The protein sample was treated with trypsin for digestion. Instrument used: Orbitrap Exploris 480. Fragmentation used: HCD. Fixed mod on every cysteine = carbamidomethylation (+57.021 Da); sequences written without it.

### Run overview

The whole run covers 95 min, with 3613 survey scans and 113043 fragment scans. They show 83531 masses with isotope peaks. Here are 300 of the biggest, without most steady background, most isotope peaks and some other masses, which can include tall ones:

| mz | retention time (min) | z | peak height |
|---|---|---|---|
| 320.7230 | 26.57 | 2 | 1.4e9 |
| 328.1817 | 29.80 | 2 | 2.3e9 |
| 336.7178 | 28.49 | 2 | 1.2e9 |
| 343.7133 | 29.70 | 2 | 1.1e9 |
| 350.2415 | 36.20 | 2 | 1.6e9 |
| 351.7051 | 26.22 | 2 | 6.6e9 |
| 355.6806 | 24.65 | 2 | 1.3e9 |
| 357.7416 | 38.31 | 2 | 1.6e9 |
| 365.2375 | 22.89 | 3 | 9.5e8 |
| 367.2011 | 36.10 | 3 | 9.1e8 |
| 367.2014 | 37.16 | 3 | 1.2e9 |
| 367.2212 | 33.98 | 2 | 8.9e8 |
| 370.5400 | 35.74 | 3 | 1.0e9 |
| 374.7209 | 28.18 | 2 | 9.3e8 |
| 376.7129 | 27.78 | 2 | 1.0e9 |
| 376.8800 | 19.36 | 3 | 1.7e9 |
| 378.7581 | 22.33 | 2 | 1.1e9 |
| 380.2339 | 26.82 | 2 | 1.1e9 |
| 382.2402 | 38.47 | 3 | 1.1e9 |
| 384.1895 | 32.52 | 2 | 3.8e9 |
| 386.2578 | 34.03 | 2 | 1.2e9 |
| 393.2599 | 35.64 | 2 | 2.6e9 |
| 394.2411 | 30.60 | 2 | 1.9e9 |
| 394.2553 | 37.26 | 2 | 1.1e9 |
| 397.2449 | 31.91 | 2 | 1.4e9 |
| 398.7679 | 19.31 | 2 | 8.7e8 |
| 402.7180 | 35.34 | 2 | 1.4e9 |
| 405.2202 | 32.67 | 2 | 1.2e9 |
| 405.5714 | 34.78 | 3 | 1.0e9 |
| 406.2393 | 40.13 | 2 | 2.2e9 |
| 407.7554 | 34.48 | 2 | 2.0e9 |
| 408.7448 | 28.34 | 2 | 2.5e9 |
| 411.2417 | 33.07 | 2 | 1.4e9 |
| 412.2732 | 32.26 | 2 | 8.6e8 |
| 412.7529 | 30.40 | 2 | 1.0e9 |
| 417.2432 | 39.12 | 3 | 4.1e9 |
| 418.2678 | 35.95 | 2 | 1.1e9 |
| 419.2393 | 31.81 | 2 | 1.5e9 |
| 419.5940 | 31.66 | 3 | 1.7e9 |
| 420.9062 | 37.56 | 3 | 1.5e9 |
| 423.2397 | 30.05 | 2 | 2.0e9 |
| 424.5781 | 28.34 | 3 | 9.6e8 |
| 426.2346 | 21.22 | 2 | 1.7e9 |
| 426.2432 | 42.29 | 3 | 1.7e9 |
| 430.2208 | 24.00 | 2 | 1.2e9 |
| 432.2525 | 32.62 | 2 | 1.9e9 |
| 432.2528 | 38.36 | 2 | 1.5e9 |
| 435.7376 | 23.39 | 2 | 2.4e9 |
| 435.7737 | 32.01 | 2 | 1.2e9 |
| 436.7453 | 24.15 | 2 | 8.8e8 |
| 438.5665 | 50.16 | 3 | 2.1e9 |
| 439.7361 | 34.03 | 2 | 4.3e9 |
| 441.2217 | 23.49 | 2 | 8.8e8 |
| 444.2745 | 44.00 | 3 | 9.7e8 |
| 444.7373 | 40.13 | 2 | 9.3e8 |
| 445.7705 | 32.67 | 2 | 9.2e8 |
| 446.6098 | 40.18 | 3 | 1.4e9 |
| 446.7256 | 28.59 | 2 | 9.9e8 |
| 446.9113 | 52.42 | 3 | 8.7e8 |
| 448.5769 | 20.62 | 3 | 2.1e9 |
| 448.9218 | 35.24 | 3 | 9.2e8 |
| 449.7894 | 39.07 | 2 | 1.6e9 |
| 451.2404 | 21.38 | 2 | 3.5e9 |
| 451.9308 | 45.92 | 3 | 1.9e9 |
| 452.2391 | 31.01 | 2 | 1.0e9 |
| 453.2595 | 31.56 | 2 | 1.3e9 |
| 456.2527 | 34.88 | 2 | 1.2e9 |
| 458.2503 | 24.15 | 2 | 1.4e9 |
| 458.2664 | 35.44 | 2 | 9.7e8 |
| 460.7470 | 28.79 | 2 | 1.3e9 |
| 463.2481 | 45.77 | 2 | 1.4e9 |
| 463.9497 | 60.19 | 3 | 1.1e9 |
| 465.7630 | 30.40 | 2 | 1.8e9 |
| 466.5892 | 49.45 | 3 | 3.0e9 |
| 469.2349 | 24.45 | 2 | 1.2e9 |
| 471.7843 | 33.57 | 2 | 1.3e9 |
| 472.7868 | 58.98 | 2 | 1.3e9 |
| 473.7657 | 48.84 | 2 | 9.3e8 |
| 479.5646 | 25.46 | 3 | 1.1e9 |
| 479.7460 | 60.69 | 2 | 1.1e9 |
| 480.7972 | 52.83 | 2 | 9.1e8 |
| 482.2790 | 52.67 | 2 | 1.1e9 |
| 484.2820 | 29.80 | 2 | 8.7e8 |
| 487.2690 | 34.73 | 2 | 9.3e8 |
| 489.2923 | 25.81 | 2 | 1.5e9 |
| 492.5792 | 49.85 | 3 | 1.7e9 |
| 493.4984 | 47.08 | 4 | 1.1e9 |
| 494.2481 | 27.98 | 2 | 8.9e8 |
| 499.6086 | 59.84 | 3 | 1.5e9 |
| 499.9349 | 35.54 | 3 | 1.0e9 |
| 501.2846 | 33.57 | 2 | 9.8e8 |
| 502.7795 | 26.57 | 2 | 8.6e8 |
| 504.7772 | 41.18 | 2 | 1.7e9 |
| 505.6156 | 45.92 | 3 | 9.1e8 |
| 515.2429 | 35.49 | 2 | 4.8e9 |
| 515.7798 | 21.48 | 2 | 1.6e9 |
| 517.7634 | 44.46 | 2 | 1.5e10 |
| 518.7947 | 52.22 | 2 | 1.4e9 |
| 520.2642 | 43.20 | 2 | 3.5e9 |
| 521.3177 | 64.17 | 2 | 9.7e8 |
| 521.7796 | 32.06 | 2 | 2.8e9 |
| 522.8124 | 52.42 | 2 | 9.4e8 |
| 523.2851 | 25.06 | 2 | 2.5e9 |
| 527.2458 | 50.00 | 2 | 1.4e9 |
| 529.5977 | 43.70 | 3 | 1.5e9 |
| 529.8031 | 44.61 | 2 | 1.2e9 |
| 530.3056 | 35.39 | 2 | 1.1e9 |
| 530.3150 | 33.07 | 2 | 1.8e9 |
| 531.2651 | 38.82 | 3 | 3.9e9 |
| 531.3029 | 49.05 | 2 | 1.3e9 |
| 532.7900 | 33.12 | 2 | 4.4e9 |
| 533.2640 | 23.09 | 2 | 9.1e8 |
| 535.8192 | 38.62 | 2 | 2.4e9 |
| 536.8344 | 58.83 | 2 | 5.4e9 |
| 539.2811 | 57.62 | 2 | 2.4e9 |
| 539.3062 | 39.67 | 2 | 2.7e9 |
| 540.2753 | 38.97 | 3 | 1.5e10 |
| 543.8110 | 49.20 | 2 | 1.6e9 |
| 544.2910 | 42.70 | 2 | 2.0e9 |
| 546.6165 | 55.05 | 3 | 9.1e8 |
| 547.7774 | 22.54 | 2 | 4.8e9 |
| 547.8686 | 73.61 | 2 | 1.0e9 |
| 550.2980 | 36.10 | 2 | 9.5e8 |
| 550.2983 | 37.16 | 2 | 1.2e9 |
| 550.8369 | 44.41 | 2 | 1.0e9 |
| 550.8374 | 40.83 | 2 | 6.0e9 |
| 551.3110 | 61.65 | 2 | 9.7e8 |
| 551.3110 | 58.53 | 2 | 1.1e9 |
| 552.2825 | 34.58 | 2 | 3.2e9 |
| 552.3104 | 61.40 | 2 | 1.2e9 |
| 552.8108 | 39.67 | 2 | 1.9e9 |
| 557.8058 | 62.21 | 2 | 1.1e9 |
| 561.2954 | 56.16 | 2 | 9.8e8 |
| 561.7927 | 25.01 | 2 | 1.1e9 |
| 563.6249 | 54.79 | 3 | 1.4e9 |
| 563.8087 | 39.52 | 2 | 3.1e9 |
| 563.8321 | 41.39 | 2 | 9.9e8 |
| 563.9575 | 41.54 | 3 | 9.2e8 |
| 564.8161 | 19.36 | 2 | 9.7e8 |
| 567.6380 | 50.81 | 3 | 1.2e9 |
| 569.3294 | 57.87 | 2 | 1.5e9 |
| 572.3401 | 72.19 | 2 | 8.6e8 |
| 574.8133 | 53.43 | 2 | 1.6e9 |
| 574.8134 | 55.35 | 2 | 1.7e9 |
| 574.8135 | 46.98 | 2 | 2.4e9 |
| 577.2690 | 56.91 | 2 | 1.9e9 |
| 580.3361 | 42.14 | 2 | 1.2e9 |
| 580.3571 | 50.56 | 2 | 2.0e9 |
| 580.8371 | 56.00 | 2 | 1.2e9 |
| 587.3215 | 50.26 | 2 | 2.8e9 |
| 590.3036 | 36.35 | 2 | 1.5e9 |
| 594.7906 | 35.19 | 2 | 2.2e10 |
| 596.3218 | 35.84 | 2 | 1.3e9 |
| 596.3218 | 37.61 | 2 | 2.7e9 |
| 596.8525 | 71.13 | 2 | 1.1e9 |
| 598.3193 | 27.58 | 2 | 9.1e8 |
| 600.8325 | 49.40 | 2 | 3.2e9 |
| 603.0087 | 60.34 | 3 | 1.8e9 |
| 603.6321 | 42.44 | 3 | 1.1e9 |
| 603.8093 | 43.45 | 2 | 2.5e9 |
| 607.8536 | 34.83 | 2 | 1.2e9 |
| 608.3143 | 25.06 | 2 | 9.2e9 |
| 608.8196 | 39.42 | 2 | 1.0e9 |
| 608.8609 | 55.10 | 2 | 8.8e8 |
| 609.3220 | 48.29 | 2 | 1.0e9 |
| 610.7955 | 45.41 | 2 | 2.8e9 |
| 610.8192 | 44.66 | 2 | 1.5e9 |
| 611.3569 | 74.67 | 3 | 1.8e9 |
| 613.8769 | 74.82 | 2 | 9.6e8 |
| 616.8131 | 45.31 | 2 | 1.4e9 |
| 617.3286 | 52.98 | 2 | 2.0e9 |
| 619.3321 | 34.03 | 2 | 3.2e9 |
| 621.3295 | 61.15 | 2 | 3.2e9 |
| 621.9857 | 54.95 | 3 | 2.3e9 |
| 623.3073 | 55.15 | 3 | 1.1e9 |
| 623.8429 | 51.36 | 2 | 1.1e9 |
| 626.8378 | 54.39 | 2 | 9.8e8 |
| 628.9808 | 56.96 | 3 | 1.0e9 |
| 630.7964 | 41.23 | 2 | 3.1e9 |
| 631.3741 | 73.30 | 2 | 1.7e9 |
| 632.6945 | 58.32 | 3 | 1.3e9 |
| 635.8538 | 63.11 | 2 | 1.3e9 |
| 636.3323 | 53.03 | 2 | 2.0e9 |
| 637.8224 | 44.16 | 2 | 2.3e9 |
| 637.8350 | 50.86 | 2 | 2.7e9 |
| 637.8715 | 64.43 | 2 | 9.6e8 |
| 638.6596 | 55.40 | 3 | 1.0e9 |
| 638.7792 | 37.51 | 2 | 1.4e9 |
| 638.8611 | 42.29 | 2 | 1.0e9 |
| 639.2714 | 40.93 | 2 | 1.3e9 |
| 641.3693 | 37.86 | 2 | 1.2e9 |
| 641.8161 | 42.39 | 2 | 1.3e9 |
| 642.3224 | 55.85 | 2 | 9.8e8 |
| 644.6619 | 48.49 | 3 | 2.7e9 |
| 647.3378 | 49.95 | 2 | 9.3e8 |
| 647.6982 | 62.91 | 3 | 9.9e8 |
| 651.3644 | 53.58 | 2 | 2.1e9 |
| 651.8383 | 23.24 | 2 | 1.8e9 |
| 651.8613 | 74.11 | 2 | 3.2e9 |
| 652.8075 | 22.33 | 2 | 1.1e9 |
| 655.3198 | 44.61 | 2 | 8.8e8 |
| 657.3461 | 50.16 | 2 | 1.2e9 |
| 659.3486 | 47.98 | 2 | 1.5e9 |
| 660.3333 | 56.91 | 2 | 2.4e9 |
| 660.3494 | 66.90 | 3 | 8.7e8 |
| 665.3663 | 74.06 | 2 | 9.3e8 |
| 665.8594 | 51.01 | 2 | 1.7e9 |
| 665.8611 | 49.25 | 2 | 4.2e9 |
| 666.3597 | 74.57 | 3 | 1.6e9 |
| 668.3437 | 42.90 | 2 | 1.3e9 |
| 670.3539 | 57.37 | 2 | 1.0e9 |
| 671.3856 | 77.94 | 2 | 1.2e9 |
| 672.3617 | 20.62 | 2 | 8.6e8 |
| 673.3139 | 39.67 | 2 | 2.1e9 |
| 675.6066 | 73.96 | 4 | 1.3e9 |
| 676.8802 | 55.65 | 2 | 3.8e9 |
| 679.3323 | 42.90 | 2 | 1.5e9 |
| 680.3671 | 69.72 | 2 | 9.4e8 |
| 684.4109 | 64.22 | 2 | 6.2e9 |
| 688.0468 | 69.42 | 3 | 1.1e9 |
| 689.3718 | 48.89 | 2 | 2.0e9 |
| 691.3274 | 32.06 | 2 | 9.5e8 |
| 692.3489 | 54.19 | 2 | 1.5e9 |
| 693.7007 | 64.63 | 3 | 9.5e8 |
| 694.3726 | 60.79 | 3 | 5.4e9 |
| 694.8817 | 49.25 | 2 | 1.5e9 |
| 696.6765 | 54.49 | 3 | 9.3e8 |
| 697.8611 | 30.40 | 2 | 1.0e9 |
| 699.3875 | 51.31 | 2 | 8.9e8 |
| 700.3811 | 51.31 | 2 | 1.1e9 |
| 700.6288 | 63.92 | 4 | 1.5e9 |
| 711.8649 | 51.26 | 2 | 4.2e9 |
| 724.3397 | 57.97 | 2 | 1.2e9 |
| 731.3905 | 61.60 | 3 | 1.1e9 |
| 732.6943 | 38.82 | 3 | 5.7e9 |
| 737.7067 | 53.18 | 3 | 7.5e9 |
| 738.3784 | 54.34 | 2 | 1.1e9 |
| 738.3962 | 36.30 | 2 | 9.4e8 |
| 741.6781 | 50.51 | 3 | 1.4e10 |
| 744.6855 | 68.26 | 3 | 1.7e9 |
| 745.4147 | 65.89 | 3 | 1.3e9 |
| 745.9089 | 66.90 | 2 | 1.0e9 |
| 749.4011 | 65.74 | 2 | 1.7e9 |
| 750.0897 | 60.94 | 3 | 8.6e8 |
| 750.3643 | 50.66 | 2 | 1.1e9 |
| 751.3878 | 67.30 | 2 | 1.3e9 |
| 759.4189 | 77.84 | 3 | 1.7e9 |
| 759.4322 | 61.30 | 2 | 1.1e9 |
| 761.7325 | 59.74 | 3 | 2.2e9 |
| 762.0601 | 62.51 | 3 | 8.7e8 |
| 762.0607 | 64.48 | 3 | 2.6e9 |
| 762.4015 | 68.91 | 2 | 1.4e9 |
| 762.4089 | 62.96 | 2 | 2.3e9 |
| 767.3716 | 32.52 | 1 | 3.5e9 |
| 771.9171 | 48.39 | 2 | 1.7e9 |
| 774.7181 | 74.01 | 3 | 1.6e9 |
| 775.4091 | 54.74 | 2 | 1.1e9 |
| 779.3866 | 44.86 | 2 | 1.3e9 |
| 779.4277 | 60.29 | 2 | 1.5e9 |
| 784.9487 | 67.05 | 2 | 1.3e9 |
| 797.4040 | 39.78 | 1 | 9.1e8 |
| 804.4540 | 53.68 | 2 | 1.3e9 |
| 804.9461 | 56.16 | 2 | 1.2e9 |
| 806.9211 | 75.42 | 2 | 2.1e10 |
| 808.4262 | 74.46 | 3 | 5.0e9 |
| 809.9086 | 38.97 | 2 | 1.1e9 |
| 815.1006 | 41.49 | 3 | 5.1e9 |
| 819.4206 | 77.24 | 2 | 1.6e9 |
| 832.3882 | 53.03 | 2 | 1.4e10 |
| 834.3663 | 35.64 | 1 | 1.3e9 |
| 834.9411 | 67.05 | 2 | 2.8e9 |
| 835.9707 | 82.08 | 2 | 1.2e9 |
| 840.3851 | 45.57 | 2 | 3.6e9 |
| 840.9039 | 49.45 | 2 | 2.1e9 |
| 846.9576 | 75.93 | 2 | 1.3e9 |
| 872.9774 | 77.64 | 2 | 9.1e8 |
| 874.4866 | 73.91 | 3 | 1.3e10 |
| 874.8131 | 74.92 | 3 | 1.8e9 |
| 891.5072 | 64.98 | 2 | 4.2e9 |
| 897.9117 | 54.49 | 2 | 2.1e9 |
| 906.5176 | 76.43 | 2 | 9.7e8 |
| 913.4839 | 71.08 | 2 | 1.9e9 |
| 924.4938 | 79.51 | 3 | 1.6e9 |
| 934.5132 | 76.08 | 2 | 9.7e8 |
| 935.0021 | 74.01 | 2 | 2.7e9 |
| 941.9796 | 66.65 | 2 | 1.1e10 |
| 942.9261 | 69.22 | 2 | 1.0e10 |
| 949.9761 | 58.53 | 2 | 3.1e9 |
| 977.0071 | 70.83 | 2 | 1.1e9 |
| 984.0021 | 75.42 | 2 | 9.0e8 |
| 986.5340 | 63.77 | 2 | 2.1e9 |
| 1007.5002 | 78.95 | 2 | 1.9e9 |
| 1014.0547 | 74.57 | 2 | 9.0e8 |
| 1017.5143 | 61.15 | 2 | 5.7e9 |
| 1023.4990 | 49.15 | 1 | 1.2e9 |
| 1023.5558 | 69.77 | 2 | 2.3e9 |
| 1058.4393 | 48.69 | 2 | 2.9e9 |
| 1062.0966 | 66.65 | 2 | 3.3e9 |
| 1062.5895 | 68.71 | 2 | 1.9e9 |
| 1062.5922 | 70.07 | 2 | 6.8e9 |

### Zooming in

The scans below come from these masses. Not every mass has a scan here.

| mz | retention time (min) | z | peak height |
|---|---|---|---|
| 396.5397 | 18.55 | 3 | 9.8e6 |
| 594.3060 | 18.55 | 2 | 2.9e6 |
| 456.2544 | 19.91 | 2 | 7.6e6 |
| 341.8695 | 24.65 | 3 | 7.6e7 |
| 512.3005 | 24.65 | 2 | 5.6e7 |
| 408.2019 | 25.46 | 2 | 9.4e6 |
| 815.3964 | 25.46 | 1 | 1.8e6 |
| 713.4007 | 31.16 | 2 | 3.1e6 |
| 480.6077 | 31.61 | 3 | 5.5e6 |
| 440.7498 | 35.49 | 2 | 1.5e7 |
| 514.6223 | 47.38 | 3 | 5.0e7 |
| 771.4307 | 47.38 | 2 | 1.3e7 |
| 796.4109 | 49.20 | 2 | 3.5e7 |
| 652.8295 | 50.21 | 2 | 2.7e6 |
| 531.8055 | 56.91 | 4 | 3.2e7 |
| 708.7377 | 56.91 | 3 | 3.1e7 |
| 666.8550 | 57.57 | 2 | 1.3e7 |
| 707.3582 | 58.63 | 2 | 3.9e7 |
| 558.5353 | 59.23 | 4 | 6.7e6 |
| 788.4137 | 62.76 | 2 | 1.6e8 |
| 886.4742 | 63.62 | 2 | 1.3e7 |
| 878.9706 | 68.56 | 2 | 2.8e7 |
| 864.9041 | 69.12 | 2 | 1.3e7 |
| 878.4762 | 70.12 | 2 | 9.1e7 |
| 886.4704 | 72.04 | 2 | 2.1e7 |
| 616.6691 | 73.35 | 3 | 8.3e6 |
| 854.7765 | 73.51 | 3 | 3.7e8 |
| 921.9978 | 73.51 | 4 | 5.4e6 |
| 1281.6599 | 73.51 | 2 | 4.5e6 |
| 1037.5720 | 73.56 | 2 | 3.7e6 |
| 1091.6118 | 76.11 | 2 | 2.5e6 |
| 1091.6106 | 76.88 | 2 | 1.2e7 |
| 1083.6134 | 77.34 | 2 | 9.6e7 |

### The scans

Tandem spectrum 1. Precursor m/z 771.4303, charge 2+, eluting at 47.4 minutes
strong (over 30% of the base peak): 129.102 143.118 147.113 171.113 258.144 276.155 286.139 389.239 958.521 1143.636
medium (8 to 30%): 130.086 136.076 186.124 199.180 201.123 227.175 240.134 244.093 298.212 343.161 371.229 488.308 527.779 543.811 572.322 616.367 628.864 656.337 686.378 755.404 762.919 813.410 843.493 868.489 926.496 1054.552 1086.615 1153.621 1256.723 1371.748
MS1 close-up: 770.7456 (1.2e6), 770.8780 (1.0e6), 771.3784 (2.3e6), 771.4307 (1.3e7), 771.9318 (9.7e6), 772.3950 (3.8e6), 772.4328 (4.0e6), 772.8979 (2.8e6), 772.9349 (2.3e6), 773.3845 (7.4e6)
Possible sequences:
* GLDLGKDNLQVLEK	0.99
Peak assignments:
ion	m/z
y1-H2O	129.10
y1-NH3	130.09
a2	143.12
y1	147.11
b2	171.11
int. GK	186.12
a3	258.14
y2	276.16
b3	286.14
int. DNL	343.16
y3-H2O	371.23
y3	389.24
y4	488.31
b10++	527.78
y9++	543.81
y10++	572.32
y5	616.37
y11++	628.86
y12++	686.38
prec-NH3++	762.92
b8	813.41
y7	843.49
b9	926.50
y8	958.52
b10	1054.55
y9	1086.62
y10	1143.64
b11	1153.62
y11	1256.72
y12	1371.75

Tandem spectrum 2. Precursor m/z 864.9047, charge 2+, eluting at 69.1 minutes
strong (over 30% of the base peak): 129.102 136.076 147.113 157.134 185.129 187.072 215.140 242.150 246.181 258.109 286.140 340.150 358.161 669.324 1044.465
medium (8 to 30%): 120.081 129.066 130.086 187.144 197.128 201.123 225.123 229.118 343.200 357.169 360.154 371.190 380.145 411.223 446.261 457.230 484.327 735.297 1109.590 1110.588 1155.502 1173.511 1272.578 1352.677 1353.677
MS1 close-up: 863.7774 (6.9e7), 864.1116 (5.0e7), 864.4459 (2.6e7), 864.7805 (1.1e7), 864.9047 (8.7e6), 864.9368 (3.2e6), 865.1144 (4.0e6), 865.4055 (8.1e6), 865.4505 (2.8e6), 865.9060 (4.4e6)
Possible sequences:
* EIDVVEPYDPFDYK	0.90
Peak assignments:
ion	m/z
imm F	120.08
y1-H2O	129.10
y1-NH3	130.09
imm Y	136.08
y1	147.11
int. ID-CO	201.12
a2	215.14
b2-H2O	225.12
int. ID	229.12
b3-H2O	340.15
b3	358.16
int. DPF	360.15
b4	457.23
y5	669.32
int. PYDPFD	735.30
y8	1044.47
y9-H2O	1155.50
y9	1173.51
y10	1272.58

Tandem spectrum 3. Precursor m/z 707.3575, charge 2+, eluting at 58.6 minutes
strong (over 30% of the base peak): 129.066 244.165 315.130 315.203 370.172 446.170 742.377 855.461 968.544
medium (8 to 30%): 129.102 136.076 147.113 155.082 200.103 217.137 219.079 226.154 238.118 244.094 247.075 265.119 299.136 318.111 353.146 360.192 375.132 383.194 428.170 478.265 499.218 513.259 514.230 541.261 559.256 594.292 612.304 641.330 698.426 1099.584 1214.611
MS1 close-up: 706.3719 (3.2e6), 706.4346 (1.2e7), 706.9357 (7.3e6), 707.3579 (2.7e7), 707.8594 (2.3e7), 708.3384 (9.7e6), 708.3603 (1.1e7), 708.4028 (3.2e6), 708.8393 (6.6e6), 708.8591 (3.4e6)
Possible sequences:
* AGADMILTYYAPK	0.99
Peak assignments:
ion	m/z
b2	129.07
y1-H2O	129.10
imm Y	136.08
y1	147.11
b3	200.10
int. DM-CO	219.08
y2-H2O	226.15
int. GAD	244.09
y2	244.17
int. DM	247.08
int. TY	265.12
b4	315.13
y3	315.20
int. ADM	318.11
int. GADM	375.13
b5	446.17
y4	478.27
int. TYYA	499.22
b6	559.26
y5	641.33
y6	742.38
y7	855.46
y8	968.54
y9	1099.58
y10	1214.61

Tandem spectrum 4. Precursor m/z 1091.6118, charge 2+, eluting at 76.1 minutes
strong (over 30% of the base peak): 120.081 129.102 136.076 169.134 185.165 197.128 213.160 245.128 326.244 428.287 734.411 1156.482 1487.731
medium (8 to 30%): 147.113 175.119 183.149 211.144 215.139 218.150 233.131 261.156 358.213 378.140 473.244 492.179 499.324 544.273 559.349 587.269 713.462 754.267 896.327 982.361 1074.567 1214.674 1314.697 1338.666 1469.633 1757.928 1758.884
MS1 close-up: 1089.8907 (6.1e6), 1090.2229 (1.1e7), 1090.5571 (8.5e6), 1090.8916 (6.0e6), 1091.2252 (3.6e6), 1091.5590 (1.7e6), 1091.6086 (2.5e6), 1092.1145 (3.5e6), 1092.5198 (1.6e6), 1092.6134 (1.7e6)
Possible sequences:
* VLIVGGGDSAVDW[+15.9949]ALTLAPIAK	0.35
Peak assignments:
ion	m/z
y1-H2O	129.10
y1	147.11
a2	185.17
b2	213.16
y2	218.15
b3	326.24
y4	428.29
y5	499.32
y7	713.46
y11	1214.67
b14-H2O	1338.67

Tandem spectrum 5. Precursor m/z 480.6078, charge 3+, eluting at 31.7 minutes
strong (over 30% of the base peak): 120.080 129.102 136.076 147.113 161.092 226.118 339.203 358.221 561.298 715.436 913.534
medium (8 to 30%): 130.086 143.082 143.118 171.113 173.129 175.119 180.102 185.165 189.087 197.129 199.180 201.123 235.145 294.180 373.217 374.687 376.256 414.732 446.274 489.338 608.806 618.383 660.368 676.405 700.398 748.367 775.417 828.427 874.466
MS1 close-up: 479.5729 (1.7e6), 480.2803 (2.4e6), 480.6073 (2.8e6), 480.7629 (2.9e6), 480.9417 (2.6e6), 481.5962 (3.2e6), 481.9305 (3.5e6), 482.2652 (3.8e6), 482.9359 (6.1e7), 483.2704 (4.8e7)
Possible sequences:
* STPQIPTPEISK[+14.0157]K	0.90
Peak assignments:
ion	m/z
y1-H2O	129.10
y1-NH3	130.09
y1	147.11
a2	161.09
b2	189.09
int. PQI	339.20
y6++	358.22
y3	376.26
y4	489.34
y5	618.38
y6	715.44
y8	913.53

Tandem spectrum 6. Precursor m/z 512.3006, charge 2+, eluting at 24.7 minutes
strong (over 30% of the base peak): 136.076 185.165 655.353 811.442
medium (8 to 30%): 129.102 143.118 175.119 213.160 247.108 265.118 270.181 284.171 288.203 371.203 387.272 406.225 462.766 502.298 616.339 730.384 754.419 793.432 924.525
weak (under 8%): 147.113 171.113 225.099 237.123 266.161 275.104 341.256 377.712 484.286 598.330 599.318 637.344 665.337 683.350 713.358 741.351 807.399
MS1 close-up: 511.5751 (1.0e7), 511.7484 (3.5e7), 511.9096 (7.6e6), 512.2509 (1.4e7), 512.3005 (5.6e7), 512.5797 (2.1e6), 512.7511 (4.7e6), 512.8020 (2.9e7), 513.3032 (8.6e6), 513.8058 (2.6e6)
Possible sequences:
* VLGVGNISHK	0.99
Peak assignments:
ion	m/z
y1-H2O	129.10
int. LG-CO	143.12
y1	147.11
int. LG	171.11
a2	185.17
b2	213.16
int. SH	225.10
y2-H2O	266.16
b3	270.18
y2	284.17
y3	371.20
y7++	377.71
y8++	406.23
y9++	462.77
y4	484.29
y5	598.33
y6-H2O	637.34
y6	655.35
y7	754.42
y8-H2O	793.43
y8	811.44
y9	924.53

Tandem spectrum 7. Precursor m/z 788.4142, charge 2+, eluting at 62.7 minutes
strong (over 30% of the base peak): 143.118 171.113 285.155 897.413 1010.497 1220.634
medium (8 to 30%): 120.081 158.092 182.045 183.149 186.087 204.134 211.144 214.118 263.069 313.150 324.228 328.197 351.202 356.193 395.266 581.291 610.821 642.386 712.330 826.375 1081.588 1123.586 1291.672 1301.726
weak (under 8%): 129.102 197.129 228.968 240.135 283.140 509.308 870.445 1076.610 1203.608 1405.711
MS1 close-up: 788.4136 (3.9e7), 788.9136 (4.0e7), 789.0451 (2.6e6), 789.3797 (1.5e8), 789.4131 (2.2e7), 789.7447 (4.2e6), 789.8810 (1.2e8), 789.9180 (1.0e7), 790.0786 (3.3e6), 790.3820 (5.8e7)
Possible sequences:
* AVNAPLLANMTEFGK	0.99
Peak assignments:
ion	m/z
imm F	120.08
y1-H2O	129.10
a2	143.12
int. NA-CO	158.09
b2	171.11
int. PL-CO	183.15
int. NA	186.09
y2	204.13
int. PL	211.14
int. VN	214.12
int. NAP	283.14
b3	285.16
int. PLL	324.23
a4	328.20
y3	351.20
b4	356.19
int. APLL	395.27
int. PLLAN	509.31
y5	581.29
y11++	610.82
y6	712.33
y7	826.38
y8	897.41
y9	1010.50
y10	1123.59
y11-NH3	1203.61
y11	1220.63
y12	1291.67
y13	1405.71

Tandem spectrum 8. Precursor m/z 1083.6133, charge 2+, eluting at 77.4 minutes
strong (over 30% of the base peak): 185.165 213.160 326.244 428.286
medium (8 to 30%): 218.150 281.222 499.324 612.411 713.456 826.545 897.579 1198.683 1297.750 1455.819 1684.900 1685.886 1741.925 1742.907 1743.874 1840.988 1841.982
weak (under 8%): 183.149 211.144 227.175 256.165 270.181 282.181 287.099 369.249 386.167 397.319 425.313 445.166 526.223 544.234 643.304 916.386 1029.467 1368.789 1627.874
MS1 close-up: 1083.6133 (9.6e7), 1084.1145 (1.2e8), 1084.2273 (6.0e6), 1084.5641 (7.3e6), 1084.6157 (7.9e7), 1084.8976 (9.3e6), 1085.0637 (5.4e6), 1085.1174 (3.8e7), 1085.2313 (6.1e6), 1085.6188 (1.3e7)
Possible sequences:
* VLIVGGGDSAVDWALTLAPIAK	0.99
Peak assignments:
ion	m/z
int. PI-CO	183.15
a2	185.17
int. PI	211.14
b2	213.16
y2	218.15
int. LI	227.18
int. IVG	270.18
int. LAP	282.18
int. GGGD	287.10
b3	326.24
a4	397.32
b4	425.31
y4	428.29
y5	499.32
y6	612.41
y7	713.46
y8	826.55
y9	897.58
y11	1198.68
y12	1297.75
y13	1368.79
y14	1455.82
y16	1627.87
y17	1684.90
y18	1741.93
y19	1840.99
y19 iso1	1841.98

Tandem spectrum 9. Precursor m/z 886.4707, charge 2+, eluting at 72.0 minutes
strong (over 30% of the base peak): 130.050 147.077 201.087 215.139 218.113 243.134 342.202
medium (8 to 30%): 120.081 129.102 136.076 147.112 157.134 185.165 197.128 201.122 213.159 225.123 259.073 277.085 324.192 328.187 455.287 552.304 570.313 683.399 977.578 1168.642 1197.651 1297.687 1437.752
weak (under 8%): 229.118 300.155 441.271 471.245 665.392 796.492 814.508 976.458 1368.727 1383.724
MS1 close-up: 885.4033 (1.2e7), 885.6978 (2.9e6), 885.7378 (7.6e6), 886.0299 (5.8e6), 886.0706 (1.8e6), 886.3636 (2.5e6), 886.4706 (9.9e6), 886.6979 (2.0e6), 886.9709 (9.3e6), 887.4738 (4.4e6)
Possible sequences:
* IIDEVLNEEK[+14.0157]EAVEK	0.15
* IIDEVLNEEKEAVE[+14.0157]K	0.10
* IIDEVLNE[+14.0157]EKEAVEK	0.05
* IIDEVLNEE[+14.0157]KEAVEK	0.05
Peak assignments, taking the likeliest candidate:
ion	m/z
y1-H2O	129.10
y1	147.11
int. EAV	300.16
b3-H2O	324.19
b3	342.20
b4	471.25
b5-H2O	552.30
b5	570.31
b6-H2O	665.39
b6	683.40

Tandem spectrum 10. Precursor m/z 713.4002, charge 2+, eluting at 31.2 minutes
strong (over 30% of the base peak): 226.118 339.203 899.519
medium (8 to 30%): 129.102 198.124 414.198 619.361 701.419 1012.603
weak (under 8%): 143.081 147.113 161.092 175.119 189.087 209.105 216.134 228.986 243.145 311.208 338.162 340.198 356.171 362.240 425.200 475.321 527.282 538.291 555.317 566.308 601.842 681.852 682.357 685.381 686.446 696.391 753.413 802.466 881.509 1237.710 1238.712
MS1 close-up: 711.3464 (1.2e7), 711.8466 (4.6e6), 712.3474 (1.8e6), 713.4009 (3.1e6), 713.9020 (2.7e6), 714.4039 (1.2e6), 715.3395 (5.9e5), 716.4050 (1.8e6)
Against scan 5, the neutral mass is about 14.02 Da lighter. The peaks in common include scan 5's b2 and y1. Shifted by that mass: that scan's y3 to 362.24, y4 to 475.32, y6 to 701.42, y8 to 899.52.
Possible sequences:
* STPQIPTPEISKK	0.99
Peak assignments:
ion	m/z
y1-H2O	129.10
y1	147.11
a2	161.09
b2	189.09
int. PQ-CO	198.12
int. SK	216.13
int. PQ	226.12
int. PQI	339.20
y3	362.24
b4	414.20
int. PTPE	425.20
y4	475.32
b5	527.28
int. PEISK	555.32
y11++	619.36
y6	701.42
y7	802.47
y8-H2O	881.51
y8	899.52
y9	1012.60
y11	1237.71
y11 iso1	1238.71

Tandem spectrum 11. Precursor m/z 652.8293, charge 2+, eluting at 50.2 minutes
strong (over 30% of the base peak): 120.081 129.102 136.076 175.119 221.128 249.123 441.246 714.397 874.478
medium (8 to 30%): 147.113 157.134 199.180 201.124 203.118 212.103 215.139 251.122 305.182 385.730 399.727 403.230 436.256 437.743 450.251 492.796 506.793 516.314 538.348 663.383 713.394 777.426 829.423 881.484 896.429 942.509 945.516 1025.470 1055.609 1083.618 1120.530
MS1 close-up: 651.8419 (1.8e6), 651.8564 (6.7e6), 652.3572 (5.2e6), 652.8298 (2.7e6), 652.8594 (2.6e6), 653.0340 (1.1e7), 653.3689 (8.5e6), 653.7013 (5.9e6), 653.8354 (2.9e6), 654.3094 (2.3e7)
Possible sequences:
* AITDEMVIDAAR	0.60
Peak assignments:
ion	m/z
a2	157.13
y1	175.12
y10	1120.53

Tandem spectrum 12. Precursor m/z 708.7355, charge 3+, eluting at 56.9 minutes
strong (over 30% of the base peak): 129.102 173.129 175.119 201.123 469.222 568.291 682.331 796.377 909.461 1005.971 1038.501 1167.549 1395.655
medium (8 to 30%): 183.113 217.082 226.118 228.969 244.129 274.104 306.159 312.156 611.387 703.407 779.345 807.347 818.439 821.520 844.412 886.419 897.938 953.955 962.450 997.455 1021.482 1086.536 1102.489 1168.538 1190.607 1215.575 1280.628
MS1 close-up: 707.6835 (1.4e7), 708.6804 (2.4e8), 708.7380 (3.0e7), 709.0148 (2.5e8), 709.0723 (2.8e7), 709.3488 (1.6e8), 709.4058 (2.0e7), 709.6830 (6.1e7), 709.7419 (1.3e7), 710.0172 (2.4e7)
Possible sequences:
* RIEVIPLIEDKDSLLNTR	0.90
Peak assignments:
ion	m/z
y1	175.12
b5	611.39
y6	703.41
y7	818.44
b7	821.52
y10	1190.61

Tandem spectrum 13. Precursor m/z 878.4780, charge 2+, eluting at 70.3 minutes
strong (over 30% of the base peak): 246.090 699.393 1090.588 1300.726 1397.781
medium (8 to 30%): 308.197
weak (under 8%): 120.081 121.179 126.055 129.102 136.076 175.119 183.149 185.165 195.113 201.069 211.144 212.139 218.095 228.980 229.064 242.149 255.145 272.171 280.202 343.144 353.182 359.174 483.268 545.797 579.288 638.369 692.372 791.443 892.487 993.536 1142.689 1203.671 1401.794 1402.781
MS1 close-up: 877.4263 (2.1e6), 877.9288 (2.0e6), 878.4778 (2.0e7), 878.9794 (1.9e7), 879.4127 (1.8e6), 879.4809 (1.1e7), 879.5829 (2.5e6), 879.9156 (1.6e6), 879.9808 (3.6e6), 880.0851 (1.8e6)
Possible sequences:
* MNLPPLPTTVIGSYPR	0.99
Peak assignments:
ion	m/z
imm Y	136.08
y1	175.12
int. LP-CO	183.15
int. PP	195.11
int. LP	211.14
a2	218.10
b2-NH3	229.06
b2	246.09
y2-NH3	255.15
y2	272.17
int. LPP	308.20
b3	359.17
y10++	545.80
y5	579.29
y6	692.37
y13++	699.39
y7	791.44
y8	892.49
y9	993.54
y10	1090.59
y11	1203.67
y12	1300.73
y13	1397.78

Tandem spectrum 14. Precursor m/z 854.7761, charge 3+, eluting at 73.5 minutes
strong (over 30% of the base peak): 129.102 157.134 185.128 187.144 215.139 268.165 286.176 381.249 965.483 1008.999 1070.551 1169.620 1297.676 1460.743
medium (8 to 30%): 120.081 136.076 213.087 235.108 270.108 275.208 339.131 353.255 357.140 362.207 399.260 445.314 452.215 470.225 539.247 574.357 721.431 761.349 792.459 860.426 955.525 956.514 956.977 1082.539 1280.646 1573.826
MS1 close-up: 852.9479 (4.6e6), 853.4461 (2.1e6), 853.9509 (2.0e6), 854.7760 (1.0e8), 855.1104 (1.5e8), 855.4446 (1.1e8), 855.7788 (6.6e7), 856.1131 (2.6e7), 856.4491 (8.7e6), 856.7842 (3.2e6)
Possible sequences:
* AITIFSPDGSLYQVDYAFEAVKK	0.99
Peak assignments:
ion	m/z
imm F	120.08
y1-H2O	129.10
imm Y	136.08
a2	157.13
b2	185.13
int. IT-CO	187.14
int. PD	213.09
int. IT	215.14
int. FS	235.11
b3-H2O	268.17
int. PDG	270.11
y2	275.21
b3	286.18
int. SPDG	357.14
int. TIF	362.21
b4-H2O	381.25
b4	399.26
y4	445.31
int. PDGSL	470.23
y5	574.36
y6	721.43
y7	792.46
y8	955.53
y17-NH3++	956.98
y17++	965.48
y18++	1009.00
y9	1070.55
y19++	1082.54
y10	1169.62
y11-NH3	1280.65
y11	1297.68
y12	1460.74
y13	1573.83

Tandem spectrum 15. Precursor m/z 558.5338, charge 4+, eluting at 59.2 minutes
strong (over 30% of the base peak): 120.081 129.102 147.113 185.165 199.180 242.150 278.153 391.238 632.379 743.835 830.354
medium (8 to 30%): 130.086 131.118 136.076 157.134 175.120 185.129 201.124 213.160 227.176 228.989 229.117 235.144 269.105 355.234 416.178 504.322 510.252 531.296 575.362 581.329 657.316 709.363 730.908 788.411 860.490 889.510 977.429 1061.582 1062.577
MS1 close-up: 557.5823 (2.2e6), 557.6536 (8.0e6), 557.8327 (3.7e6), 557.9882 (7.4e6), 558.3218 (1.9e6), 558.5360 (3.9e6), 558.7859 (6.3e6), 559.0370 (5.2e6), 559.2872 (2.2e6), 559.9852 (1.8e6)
Possible sequences:
* LQMHFPTDKDSADIGAILMK	0.99
Peak assignments:
ion	m/z
imm F	120.08
y1-H2O	129.10
y1-NH3	130.09
y1	147.11
int. AI-CO	157.13
int. AI	185.13
int. IL-CO	199.18
int. DI-CO	201.12
int. IL	227.18
int. DI	229.12
b2	242.15
int. MH	269.11
y2	278.15
int. IGAI	355.23
y3	391.24
int. MHF	416.18
y4	504.32
b4	510.25
y5	575.36
y6	632.38
b5	657.32
b13++	743.84
y8	860.49

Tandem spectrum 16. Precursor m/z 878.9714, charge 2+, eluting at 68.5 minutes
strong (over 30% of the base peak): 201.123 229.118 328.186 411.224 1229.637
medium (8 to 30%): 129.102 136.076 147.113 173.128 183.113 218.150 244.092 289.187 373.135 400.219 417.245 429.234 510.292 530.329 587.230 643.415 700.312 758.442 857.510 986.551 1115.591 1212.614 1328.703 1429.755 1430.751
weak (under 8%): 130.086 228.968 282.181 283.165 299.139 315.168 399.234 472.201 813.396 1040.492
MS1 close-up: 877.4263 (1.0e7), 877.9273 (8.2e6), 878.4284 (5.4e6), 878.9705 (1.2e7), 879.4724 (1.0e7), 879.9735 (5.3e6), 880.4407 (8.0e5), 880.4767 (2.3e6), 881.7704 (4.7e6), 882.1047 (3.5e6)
Possible sequences:
* DLVTVNEEVDIIQAAK	0.99
Peak assignments:
ion	m/z
y1-H2O	129.10
y1-NH3	130.09
y1	147.11
a2	201.12
y2	218.15
b2	229.12
int. NE	244.09
y3	289.19
int. TVN	315.17
b3	328.19
int. NEE	373.14
y4-H2O	399.23
y4-NH3	400.22
b4-H2O	411.22
y4	417.25
b4	429.23
int. VNEE	472.20
b5-H2O	510.29
y5	530.33
y6	643.42
y7	758.44
y8	857.51
y9	986.55
y10	1115.59
y11-NH3	1212.61
y11	1229.64
y12	1328.70
y13	1429.76
y13 iso1	1430.75

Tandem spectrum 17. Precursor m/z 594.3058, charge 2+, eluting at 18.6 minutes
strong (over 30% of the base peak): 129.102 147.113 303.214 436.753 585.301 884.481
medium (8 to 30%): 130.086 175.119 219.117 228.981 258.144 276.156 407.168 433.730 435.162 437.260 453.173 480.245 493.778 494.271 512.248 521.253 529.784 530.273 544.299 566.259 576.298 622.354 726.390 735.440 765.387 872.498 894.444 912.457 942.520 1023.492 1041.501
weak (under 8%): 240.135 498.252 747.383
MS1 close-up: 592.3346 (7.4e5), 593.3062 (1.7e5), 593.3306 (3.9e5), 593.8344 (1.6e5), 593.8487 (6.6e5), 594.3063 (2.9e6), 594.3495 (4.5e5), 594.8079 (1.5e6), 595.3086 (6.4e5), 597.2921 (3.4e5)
Possible sequences:
* EAEHIKGFEK	0.90
Peak assignments:
ion	m/z
y1-H2O	129.10
y1-NH3	130.09
y1	147.11
y2-H2O	258.14
y2	276.16
y4	480.25
y8++	494.27
b9-H2O++	512.25
b9++	521.25
y9++	529.78
prec-H2O++	585.30
b7-H2O	747.38
b7	765.39
b8-H2O	894.44
b8	912.46
b9-H2O	1023.49
b9	1041.50

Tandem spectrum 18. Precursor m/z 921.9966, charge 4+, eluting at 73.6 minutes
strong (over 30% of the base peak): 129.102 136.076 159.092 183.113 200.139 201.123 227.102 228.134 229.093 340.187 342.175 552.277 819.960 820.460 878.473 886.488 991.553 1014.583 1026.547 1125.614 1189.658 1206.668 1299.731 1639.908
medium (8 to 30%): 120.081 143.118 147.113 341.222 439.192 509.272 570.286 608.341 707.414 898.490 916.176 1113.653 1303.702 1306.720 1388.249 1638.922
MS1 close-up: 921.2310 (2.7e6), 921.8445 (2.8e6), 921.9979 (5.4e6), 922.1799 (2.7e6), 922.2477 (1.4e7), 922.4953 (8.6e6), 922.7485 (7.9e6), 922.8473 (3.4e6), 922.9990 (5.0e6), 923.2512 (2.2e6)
Possible sequences:
* EVNNLINIYAEPELK[+14.0157]EKWAINPTLGNVVFGSAK	0.15
* EVNNLINIYAEPELKEK[+14.0157]WAINPTLGNVVFGSAK	0.15
Peak assignments, taking the likeliest candidate:
ion	m/z
imm F	120.08
y1-H2O	129.10
imm Y	136.08
y1	147.11
imm W	159.09
y2-H2O	200.14
a2	201.12
int. EP	227.10
int. NL	228.13
int. NN	229.09
int. PEL	340.19
int. NNL	342.18
b4-H2O	439.19
y5	509.27
b5-H2O	552.28
b5	570.29
y6	608.34
y7	707.41
y9	878.47
y10	991.55
b27+++	1026.55
y12	1189.66
y22++	1206.67
y13	1303.70
y24++	1306.72
y25++	1388.25

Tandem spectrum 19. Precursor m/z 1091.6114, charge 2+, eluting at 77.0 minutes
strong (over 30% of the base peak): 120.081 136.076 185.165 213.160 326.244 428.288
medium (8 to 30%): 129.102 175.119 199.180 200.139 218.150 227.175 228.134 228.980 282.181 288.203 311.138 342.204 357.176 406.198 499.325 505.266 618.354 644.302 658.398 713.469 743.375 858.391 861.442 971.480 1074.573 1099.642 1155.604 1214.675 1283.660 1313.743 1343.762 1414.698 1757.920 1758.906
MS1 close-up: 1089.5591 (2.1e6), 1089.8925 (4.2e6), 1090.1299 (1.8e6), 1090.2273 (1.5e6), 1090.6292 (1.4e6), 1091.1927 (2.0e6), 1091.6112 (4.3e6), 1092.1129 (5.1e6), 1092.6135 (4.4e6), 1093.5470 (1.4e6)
Possible sequences:
* VLIVGGGDSAVDW[+15.9949]ALTLAPIAK	0.35
Peak assignments:
ion	m/z
y1-H2O	129.10
a2	185.17
int. LI-CO	199.18
y2-H2O	200.14
b2	213.16
y2	218.15
int. LI	227.18
int. LAP	282.18
b3	326.24
y4	428.29
y5	499.33
y10	1099.64
y11	1214.68
y12	1313.74
y18	1757.92

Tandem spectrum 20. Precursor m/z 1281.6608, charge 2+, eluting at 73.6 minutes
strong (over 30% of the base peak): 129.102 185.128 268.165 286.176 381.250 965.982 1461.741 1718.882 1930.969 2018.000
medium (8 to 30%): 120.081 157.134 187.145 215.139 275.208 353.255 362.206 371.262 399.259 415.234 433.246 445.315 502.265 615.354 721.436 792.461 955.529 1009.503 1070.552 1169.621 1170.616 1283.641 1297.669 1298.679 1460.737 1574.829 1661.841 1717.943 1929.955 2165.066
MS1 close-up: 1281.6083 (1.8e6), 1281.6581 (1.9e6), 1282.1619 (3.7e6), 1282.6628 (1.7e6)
Same neutral mass as scan 14, at another charge and at about the same time. Recurring here: that scan's y2, y4, y7, y8, y9, y10, y11 and y12.
Possible sequences:
* AITIFSPDGSLYQVDYAFEAVKK	0.99
Peak assignments:
ion	m/z
imm F	120.08
y1-H2O	129.10
a2	157.13
b2	185.13
int. IT-CO	187.15
int. IT	215.14
b3-H2O	268.17
y2	275.21
b3	286.18
int. TIF	362.21
a4	371.26
b4-H2O	381.25
b4	399.26
y4	445.32
b6-H2O	615.35
y7	792.46
y8	955.53
y9	1070.55
y10	1169.62
y10 iso1	1170.62
y11	1297.67
y11 iso1	1298.68
y12	1460.74
y12 iso1	1461.74
y17	1929.96

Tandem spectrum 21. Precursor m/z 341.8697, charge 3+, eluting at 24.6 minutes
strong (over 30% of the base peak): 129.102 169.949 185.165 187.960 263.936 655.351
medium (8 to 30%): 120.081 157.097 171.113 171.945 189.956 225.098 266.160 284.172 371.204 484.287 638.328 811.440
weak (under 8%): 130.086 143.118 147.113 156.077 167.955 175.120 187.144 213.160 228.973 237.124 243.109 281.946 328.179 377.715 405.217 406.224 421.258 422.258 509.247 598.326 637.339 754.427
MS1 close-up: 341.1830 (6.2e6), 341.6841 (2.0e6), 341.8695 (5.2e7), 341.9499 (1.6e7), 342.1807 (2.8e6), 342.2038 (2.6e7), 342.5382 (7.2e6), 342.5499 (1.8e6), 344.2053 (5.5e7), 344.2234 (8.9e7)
The same neutral mass as scan 6, at another charge and at about the same time. Shared peaks include that scan's y3, y4, y5, y6, y7, y7++, y8 and y8++.
Possible sequences:
* VLGVGNISHK	0.99
Peak assignments:
ion	m/z
y1-H2O	129.10
y1-NH3	130.09
y1	147.11
a2	185.17
b2	213.16
y2-H2O	266.16
y2	284.17
y6++	328.18
y3	371.20
y7++	377.72
y8++	406.22
y4	484.29
y5	598.33
y6-H2O	637.34
y6-NH3	638.33
y6	655.35
y7	754.43
y8	811.44

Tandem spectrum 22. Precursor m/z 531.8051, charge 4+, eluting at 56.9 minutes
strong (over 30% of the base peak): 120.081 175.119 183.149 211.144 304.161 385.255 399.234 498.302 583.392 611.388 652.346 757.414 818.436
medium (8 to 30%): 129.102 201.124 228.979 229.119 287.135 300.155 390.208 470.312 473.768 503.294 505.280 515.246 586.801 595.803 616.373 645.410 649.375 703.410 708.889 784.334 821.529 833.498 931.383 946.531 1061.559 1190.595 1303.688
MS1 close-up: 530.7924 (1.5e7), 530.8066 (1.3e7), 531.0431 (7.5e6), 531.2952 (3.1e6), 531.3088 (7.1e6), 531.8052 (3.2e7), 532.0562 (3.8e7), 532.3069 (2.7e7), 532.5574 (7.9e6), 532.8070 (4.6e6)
Same neutral mass as scan 12, in a different charge state and at about the same time. Recurring here: scan 12's b5, b7, y1, y6, y7 and y10.
Possible sequences:
* RIEVIPLIEDKDSLLNTR	0.99
Peak assignments:
ion	m/z
y1	175.12
int. IP-CO	183.15
int. SL	201.12
int. IP	211.14
int. EV	229.12
y3	390.21
b3	399.23
a4	470.31
y8++	473.77
b4	498.30
y4	503.29
y13+++	505.28
a5	583.39
y10-H2O++	586.80
y10++	595.80
b5	611.39
y5	616.37
y11++	652.35
y6	703.41
y12++	708.89
y13++	757.41
y7	818.44
b7	821.53
y8	946.53
y9	1061.56
y10	1190.60
y11	1303.69

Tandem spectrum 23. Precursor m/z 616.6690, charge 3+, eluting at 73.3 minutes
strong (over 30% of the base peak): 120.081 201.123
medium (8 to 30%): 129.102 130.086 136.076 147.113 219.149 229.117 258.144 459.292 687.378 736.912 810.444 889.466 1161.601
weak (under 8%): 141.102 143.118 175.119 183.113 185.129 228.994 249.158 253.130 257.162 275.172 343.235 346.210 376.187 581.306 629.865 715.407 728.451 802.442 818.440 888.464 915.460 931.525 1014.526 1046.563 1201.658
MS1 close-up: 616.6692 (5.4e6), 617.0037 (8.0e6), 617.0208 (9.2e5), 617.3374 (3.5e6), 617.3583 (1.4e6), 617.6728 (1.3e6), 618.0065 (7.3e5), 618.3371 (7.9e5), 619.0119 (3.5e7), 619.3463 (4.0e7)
Possible sequences:
* DLFVDNAK[+14.0157]IMIDLAQK	0.80
* DLFVD[+14.0157]NAKIMIDLAQK	0.05
Peak assignments, taking the likeliest candidate:
ion	m/z
imm F	120.08
y1-H2O	129.10
y1-NH3	130.09
y1	147.11
int. LA	185.13
a2	201.12
b2	229.12
y2-H2O	257.16
y2-NH3	258.14
y2	275.17
y3	346.21
b3	376.19
y4	459.29
b10++	581.31
y11++	629.87
y12++	687.38
y13++	736.91
y14++	810.44
y7	818.44
y8	931.53
b10	1161.60

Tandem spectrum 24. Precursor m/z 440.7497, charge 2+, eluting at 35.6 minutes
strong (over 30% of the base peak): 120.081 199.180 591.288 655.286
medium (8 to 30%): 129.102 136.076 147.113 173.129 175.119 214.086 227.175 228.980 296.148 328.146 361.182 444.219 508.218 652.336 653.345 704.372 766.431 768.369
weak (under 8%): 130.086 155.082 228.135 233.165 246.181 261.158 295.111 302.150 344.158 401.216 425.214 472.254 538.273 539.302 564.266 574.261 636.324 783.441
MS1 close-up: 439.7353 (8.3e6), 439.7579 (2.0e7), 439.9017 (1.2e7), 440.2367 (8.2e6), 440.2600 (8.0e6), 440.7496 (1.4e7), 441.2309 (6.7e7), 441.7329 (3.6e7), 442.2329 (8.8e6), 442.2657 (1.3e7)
Possible sequences:
* PGFVAYVK	0.90
Peak assignments:
ion	m/z
imm F	120.08
y1-H2O	129.10
y1-NH3	130.09
imm Y	136.08
y1	147.11
b2	155.08
y2	246.18
b3	302.15
b4	401.22
b5	472.25
y7	783.44

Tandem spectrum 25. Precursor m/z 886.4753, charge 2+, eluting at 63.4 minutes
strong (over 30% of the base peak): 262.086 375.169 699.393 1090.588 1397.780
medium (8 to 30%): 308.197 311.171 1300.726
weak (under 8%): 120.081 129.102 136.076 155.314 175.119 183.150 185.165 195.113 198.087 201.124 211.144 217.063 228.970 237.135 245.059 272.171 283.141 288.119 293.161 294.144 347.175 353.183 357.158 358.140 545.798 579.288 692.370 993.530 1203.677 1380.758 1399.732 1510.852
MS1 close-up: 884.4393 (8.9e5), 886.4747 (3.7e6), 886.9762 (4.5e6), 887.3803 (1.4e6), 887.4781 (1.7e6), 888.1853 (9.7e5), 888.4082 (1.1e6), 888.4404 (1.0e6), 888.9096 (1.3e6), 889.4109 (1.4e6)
Against scan 13, this peptide measures about 15.99 Da heavier. Shared peaks include that scan's y6, y9, y10, y10++, y11, y12, y13 and y13++. Shifted by that mass: scan 13's b2 to 262.09, b3 to 375.17.
Possible sequences:
* M[+15.9949]NLPPLPTTVIGSYPR	0.99
Peak assignments:
ion	m/z
imm Y	136.08
y1	175.12
int. LP-CO	183.15
int. PP	195.11
b2-CH4SO	198.09
int. TV	201.12
int. LP	211.14
b2-NH3	245.06
b2	262.09
y2	272.17
int. LPP	308.20
b3-CH4SO	311.17
a3	347.18
b3-H2O	357.16
b3-NH3	358.14
b3	375.17
y10++	545.80
y5	579.29
y6	692.37
y13++	699.39
y9	993.53
y10	1090.59
y11	1203.68
y12	1300.73
y13-NH3	1380.76
y13	1397.78
y14	1510.85

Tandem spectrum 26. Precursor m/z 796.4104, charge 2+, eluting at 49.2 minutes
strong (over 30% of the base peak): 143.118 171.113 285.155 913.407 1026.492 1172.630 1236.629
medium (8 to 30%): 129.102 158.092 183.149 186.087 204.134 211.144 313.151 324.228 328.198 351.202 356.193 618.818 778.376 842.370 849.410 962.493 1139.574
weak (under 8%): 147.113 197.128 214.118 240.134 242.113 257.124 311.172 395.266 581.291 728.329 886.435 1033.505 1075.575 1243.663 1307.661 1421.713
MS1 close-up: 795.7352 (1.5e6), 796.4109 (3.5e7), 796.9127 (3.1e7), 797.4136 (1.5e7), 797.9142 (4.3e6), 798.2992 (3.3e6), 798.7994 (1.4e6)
Against scan 7, the neutral mass is about 15.99 Da heavier. Shared peaks include that scan's b2, b3, b4, y2, y3 and y5. Shifted by that mass: that scan's y6 to 728.33, y7 to 842.37, y8 to 913.41, y9 to 1026.49, y10 to 1139.57.
Possible sequences:
* AVNAPLLANM[+15.9949]TEFGK	0.99
Peak assignments:
ion	m/z
y1-H2O	129.10
a2	143.12
y1	147.11
int. NA-CO	158.09
b2	171.11
int. PL-CO	183.15
int. NA	186.09
y2	204.13
int. PL	211.14
int. VN	214.12
b3	285.16
int. PLL	324.23
a4	328.20
y3	351.20
b4	356.19
int. APLL	395.27
y5	581.29
y11++	618.82
y6	728.33
y7-CH4SO	778.38
y7	842.37
y8-CH4SO	849.41
y8	913.41
y9-CH4SO	962.49
y9	1026.49
y10-CH4SO	1075.58
y10	1139.57
y11-CH4SO	1172.63
y11	1236.63
y12-CH4SO	1243.66
y12	1307.66
y13	1421.71

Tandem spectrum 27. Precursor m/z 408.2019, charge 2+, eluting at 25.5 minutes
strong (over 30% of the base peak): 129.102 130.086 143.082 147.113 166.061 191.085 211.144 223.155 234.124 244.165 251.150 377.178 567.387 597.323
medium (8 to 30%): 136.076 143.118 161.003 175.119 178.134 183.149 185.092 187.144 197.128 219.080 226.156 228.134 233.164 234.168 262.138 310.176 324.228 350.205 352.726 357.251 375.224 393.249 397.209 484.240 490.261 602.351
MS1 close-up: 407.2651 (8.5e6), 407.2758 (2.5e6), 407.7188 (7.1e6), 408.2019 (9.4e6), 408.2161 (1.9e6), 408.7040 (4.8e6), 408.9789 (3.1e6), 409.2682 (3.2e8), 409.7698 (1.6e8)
Possible sequences:
* SMLSSYK	0.98
Peak assignments:
ion	m/z
y1-H2O	129.10
y1-NH3	130.09
imm Y	136.08
y1	147.11
a2	191.09
b2	219.08
y2	310.18
y3	397.21
y4	484.24
y5	597.32

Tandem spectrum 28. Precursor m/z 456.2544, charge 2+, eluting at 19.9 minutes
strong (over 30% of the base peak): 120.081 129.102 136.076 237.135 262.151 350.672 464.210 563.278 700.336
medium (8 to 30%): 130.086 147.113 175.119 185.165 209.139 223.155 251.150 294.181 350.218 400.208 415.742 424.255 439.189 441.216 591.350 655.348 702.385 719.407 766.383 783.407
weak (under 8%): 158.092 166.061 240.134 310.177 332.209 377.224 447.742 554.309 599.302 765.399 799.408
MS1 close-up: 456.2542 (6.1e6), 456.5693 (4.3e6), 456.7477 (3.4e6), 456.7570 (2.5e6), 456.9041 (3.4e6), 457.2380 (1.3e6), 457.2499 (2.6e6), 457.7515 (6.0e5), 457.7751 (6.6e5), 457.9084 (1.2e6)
Possible sequences:
* KQTLM[+15.9949]FK	0.99
Peak assignments:
ion	m/z
imm F	120.08
y1-H2O	129.10
y1-NH3	130.09
y1	147.11
b2-NH3	240.13
y2	294.18
prec-CH4SO++	424.26
y3	441.22
prec-NH3++	447.74
y5-CH4SO	591.35
y5	655.35
y6-CH4SO	719.41
b6	765.40
y6-NH3	766.38
y6	783.41

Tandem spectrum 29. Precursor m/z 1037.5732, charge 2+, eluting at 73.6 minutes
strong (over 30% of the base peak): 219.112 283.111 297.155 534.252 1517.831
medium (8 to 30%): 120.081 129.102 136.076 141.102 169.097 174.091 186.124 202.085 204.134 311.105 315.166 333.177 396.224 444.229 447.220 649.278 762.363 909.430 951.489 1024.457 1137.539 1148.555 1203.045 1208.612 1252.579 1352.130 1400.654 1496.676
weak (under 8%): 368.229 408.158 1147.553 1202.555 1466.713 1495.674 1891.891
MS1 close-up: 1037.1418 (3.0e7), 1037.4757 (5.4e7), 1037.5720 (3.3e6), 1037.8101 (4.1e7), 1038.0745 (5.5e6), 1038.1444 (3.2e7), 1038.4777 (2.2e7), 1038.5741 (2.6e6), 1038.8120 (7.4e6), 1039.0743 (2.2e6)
Possible sequences:
* AIMAGIPVISGISAPTSYAVR	0.60
Peak assignments:
ion	m/z
imm Y	136.08
b5	444.23
y9	951.49
y12	1208.61
y15	1517.83

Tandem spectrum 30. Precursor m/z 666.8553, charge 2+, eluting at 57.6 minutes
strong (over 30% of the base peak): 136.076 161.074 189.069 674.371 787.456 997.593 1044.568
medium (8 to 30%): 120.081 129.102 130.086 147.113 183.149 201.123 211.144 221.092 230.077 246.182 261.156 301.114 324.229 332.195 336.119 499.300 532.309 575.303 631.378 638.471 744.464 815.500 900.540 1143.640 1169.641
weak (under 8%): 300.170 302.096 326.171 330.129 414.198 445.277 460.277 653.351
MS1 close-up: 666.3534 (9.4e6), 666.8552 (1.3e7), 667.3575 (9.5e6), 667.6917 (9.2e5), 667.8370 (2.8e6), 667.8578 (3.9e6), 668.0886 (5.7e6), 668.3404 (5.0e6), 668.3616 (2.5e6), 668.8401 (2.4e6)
Possible sequences:
* YGDPILVDDVVK	0.99
Peak assignments:
ion	m/z
y1-H2O	129.10
y1-NH3	130.09
imm Y	136.08
y1	147.11
int. PI-CO	183.15
int. PI	211.14
b2	221.09
y2	246.18
int. PIL	324.23
int. DPI	326.17
int. VDD	330.13
b3	336.12
y4	460.28
y9++	499.30
y5	575.30
int. PILVDD	653.35
y6	674.37
y7	787.46
y8	900.54
y9	997.59
y11	1169.64

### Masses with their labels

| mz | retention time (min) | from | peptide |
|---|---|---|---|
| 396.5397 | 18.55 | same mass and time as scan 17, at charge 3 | EAEHIKGFEK |
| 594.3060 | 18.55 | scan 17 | EAEHIKGFEK |
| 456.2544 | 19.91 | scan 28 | KQTLM[+15.9949]FK |
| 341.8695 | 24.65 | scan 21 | VLGVGNISHK |
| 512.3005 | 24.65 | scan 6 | VLGVGNISHK |
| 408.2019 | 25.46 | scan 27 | SMLSSYK |
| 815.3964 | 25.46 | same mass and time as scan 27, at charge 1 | SMLSSYK |
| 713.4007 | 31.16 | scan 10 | STPQIPTPEISKK |
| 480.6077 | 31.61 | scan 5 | STPQIPTPEISK[+14.0157]K |
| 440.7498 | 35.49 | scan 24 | PGFVAYVK |
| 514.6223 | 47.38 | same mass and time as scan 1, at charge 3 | GLDLGKDNLQVLEK |
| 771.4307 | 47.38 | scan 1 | GLDLGKDNLQVLEK |
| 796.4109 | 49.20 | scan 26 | AVNAPLLANM[+15.9949]TEFGK |
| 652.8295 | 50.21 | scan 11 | AITDEMVIDAAR (uncertain) |
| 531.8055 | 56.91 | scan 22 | RIEVIPLIEDKDSLLNTR |
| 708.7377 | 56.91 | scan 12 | RIEVIPLIEDKDSLLNTR |
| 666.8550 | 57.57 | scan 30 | YGDPILVDDVVK |
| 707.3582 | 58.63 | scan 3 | AGADMILTYYAPK |
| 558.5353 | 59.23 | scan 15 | LQMHFPTDKDSADIGAILMK |
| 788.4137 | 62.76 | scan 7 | AVNAPLLANMTEFGK |
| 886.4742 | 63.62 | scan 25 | M[+15.9949]NLPPLPTTVIGSYPR |
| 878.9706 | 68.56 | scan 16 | DLVTVNEEVDIIQAAK |
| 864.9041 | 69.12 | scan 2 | EIDVVEPYDPFDYK |
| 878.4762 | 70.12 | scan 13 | MNLPPLPTTVIGSYPR |
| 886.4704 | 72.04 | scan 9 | IIDEVLNEEK[+14.0157]EAVEK (only a guess) |
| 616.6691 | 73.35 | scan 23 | DLFVDNAK[+14.0157]IMIDLAQK (site uncertain) |
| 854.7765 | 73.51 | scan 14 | AITIFSPDGSLYQVDYAFEAVKK |
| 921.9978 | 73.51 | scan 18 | EVNNLINIYAEPELK[+14.0157]EKWAINPTLGNVVFGSAK (only a guess) |
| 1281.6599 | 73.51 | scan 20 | AITIFSPDGSLYQVDYAFEAVKK |
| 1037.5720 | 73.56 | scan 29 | AIMAGIPVISGISAPTSYAVR (uncertain) |
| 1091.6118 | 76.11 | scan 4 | VLIVGGGDSAVDW[+15.9949]ALTLAPIAK (only a guess) |
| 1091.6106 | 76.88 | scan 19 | VLIVGGGDSAVDW[+15.9949]ALTLAPIAK (only a guess) |
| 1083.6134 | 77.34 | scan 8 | VLIVGGGDSAVDWALTLAPIAK |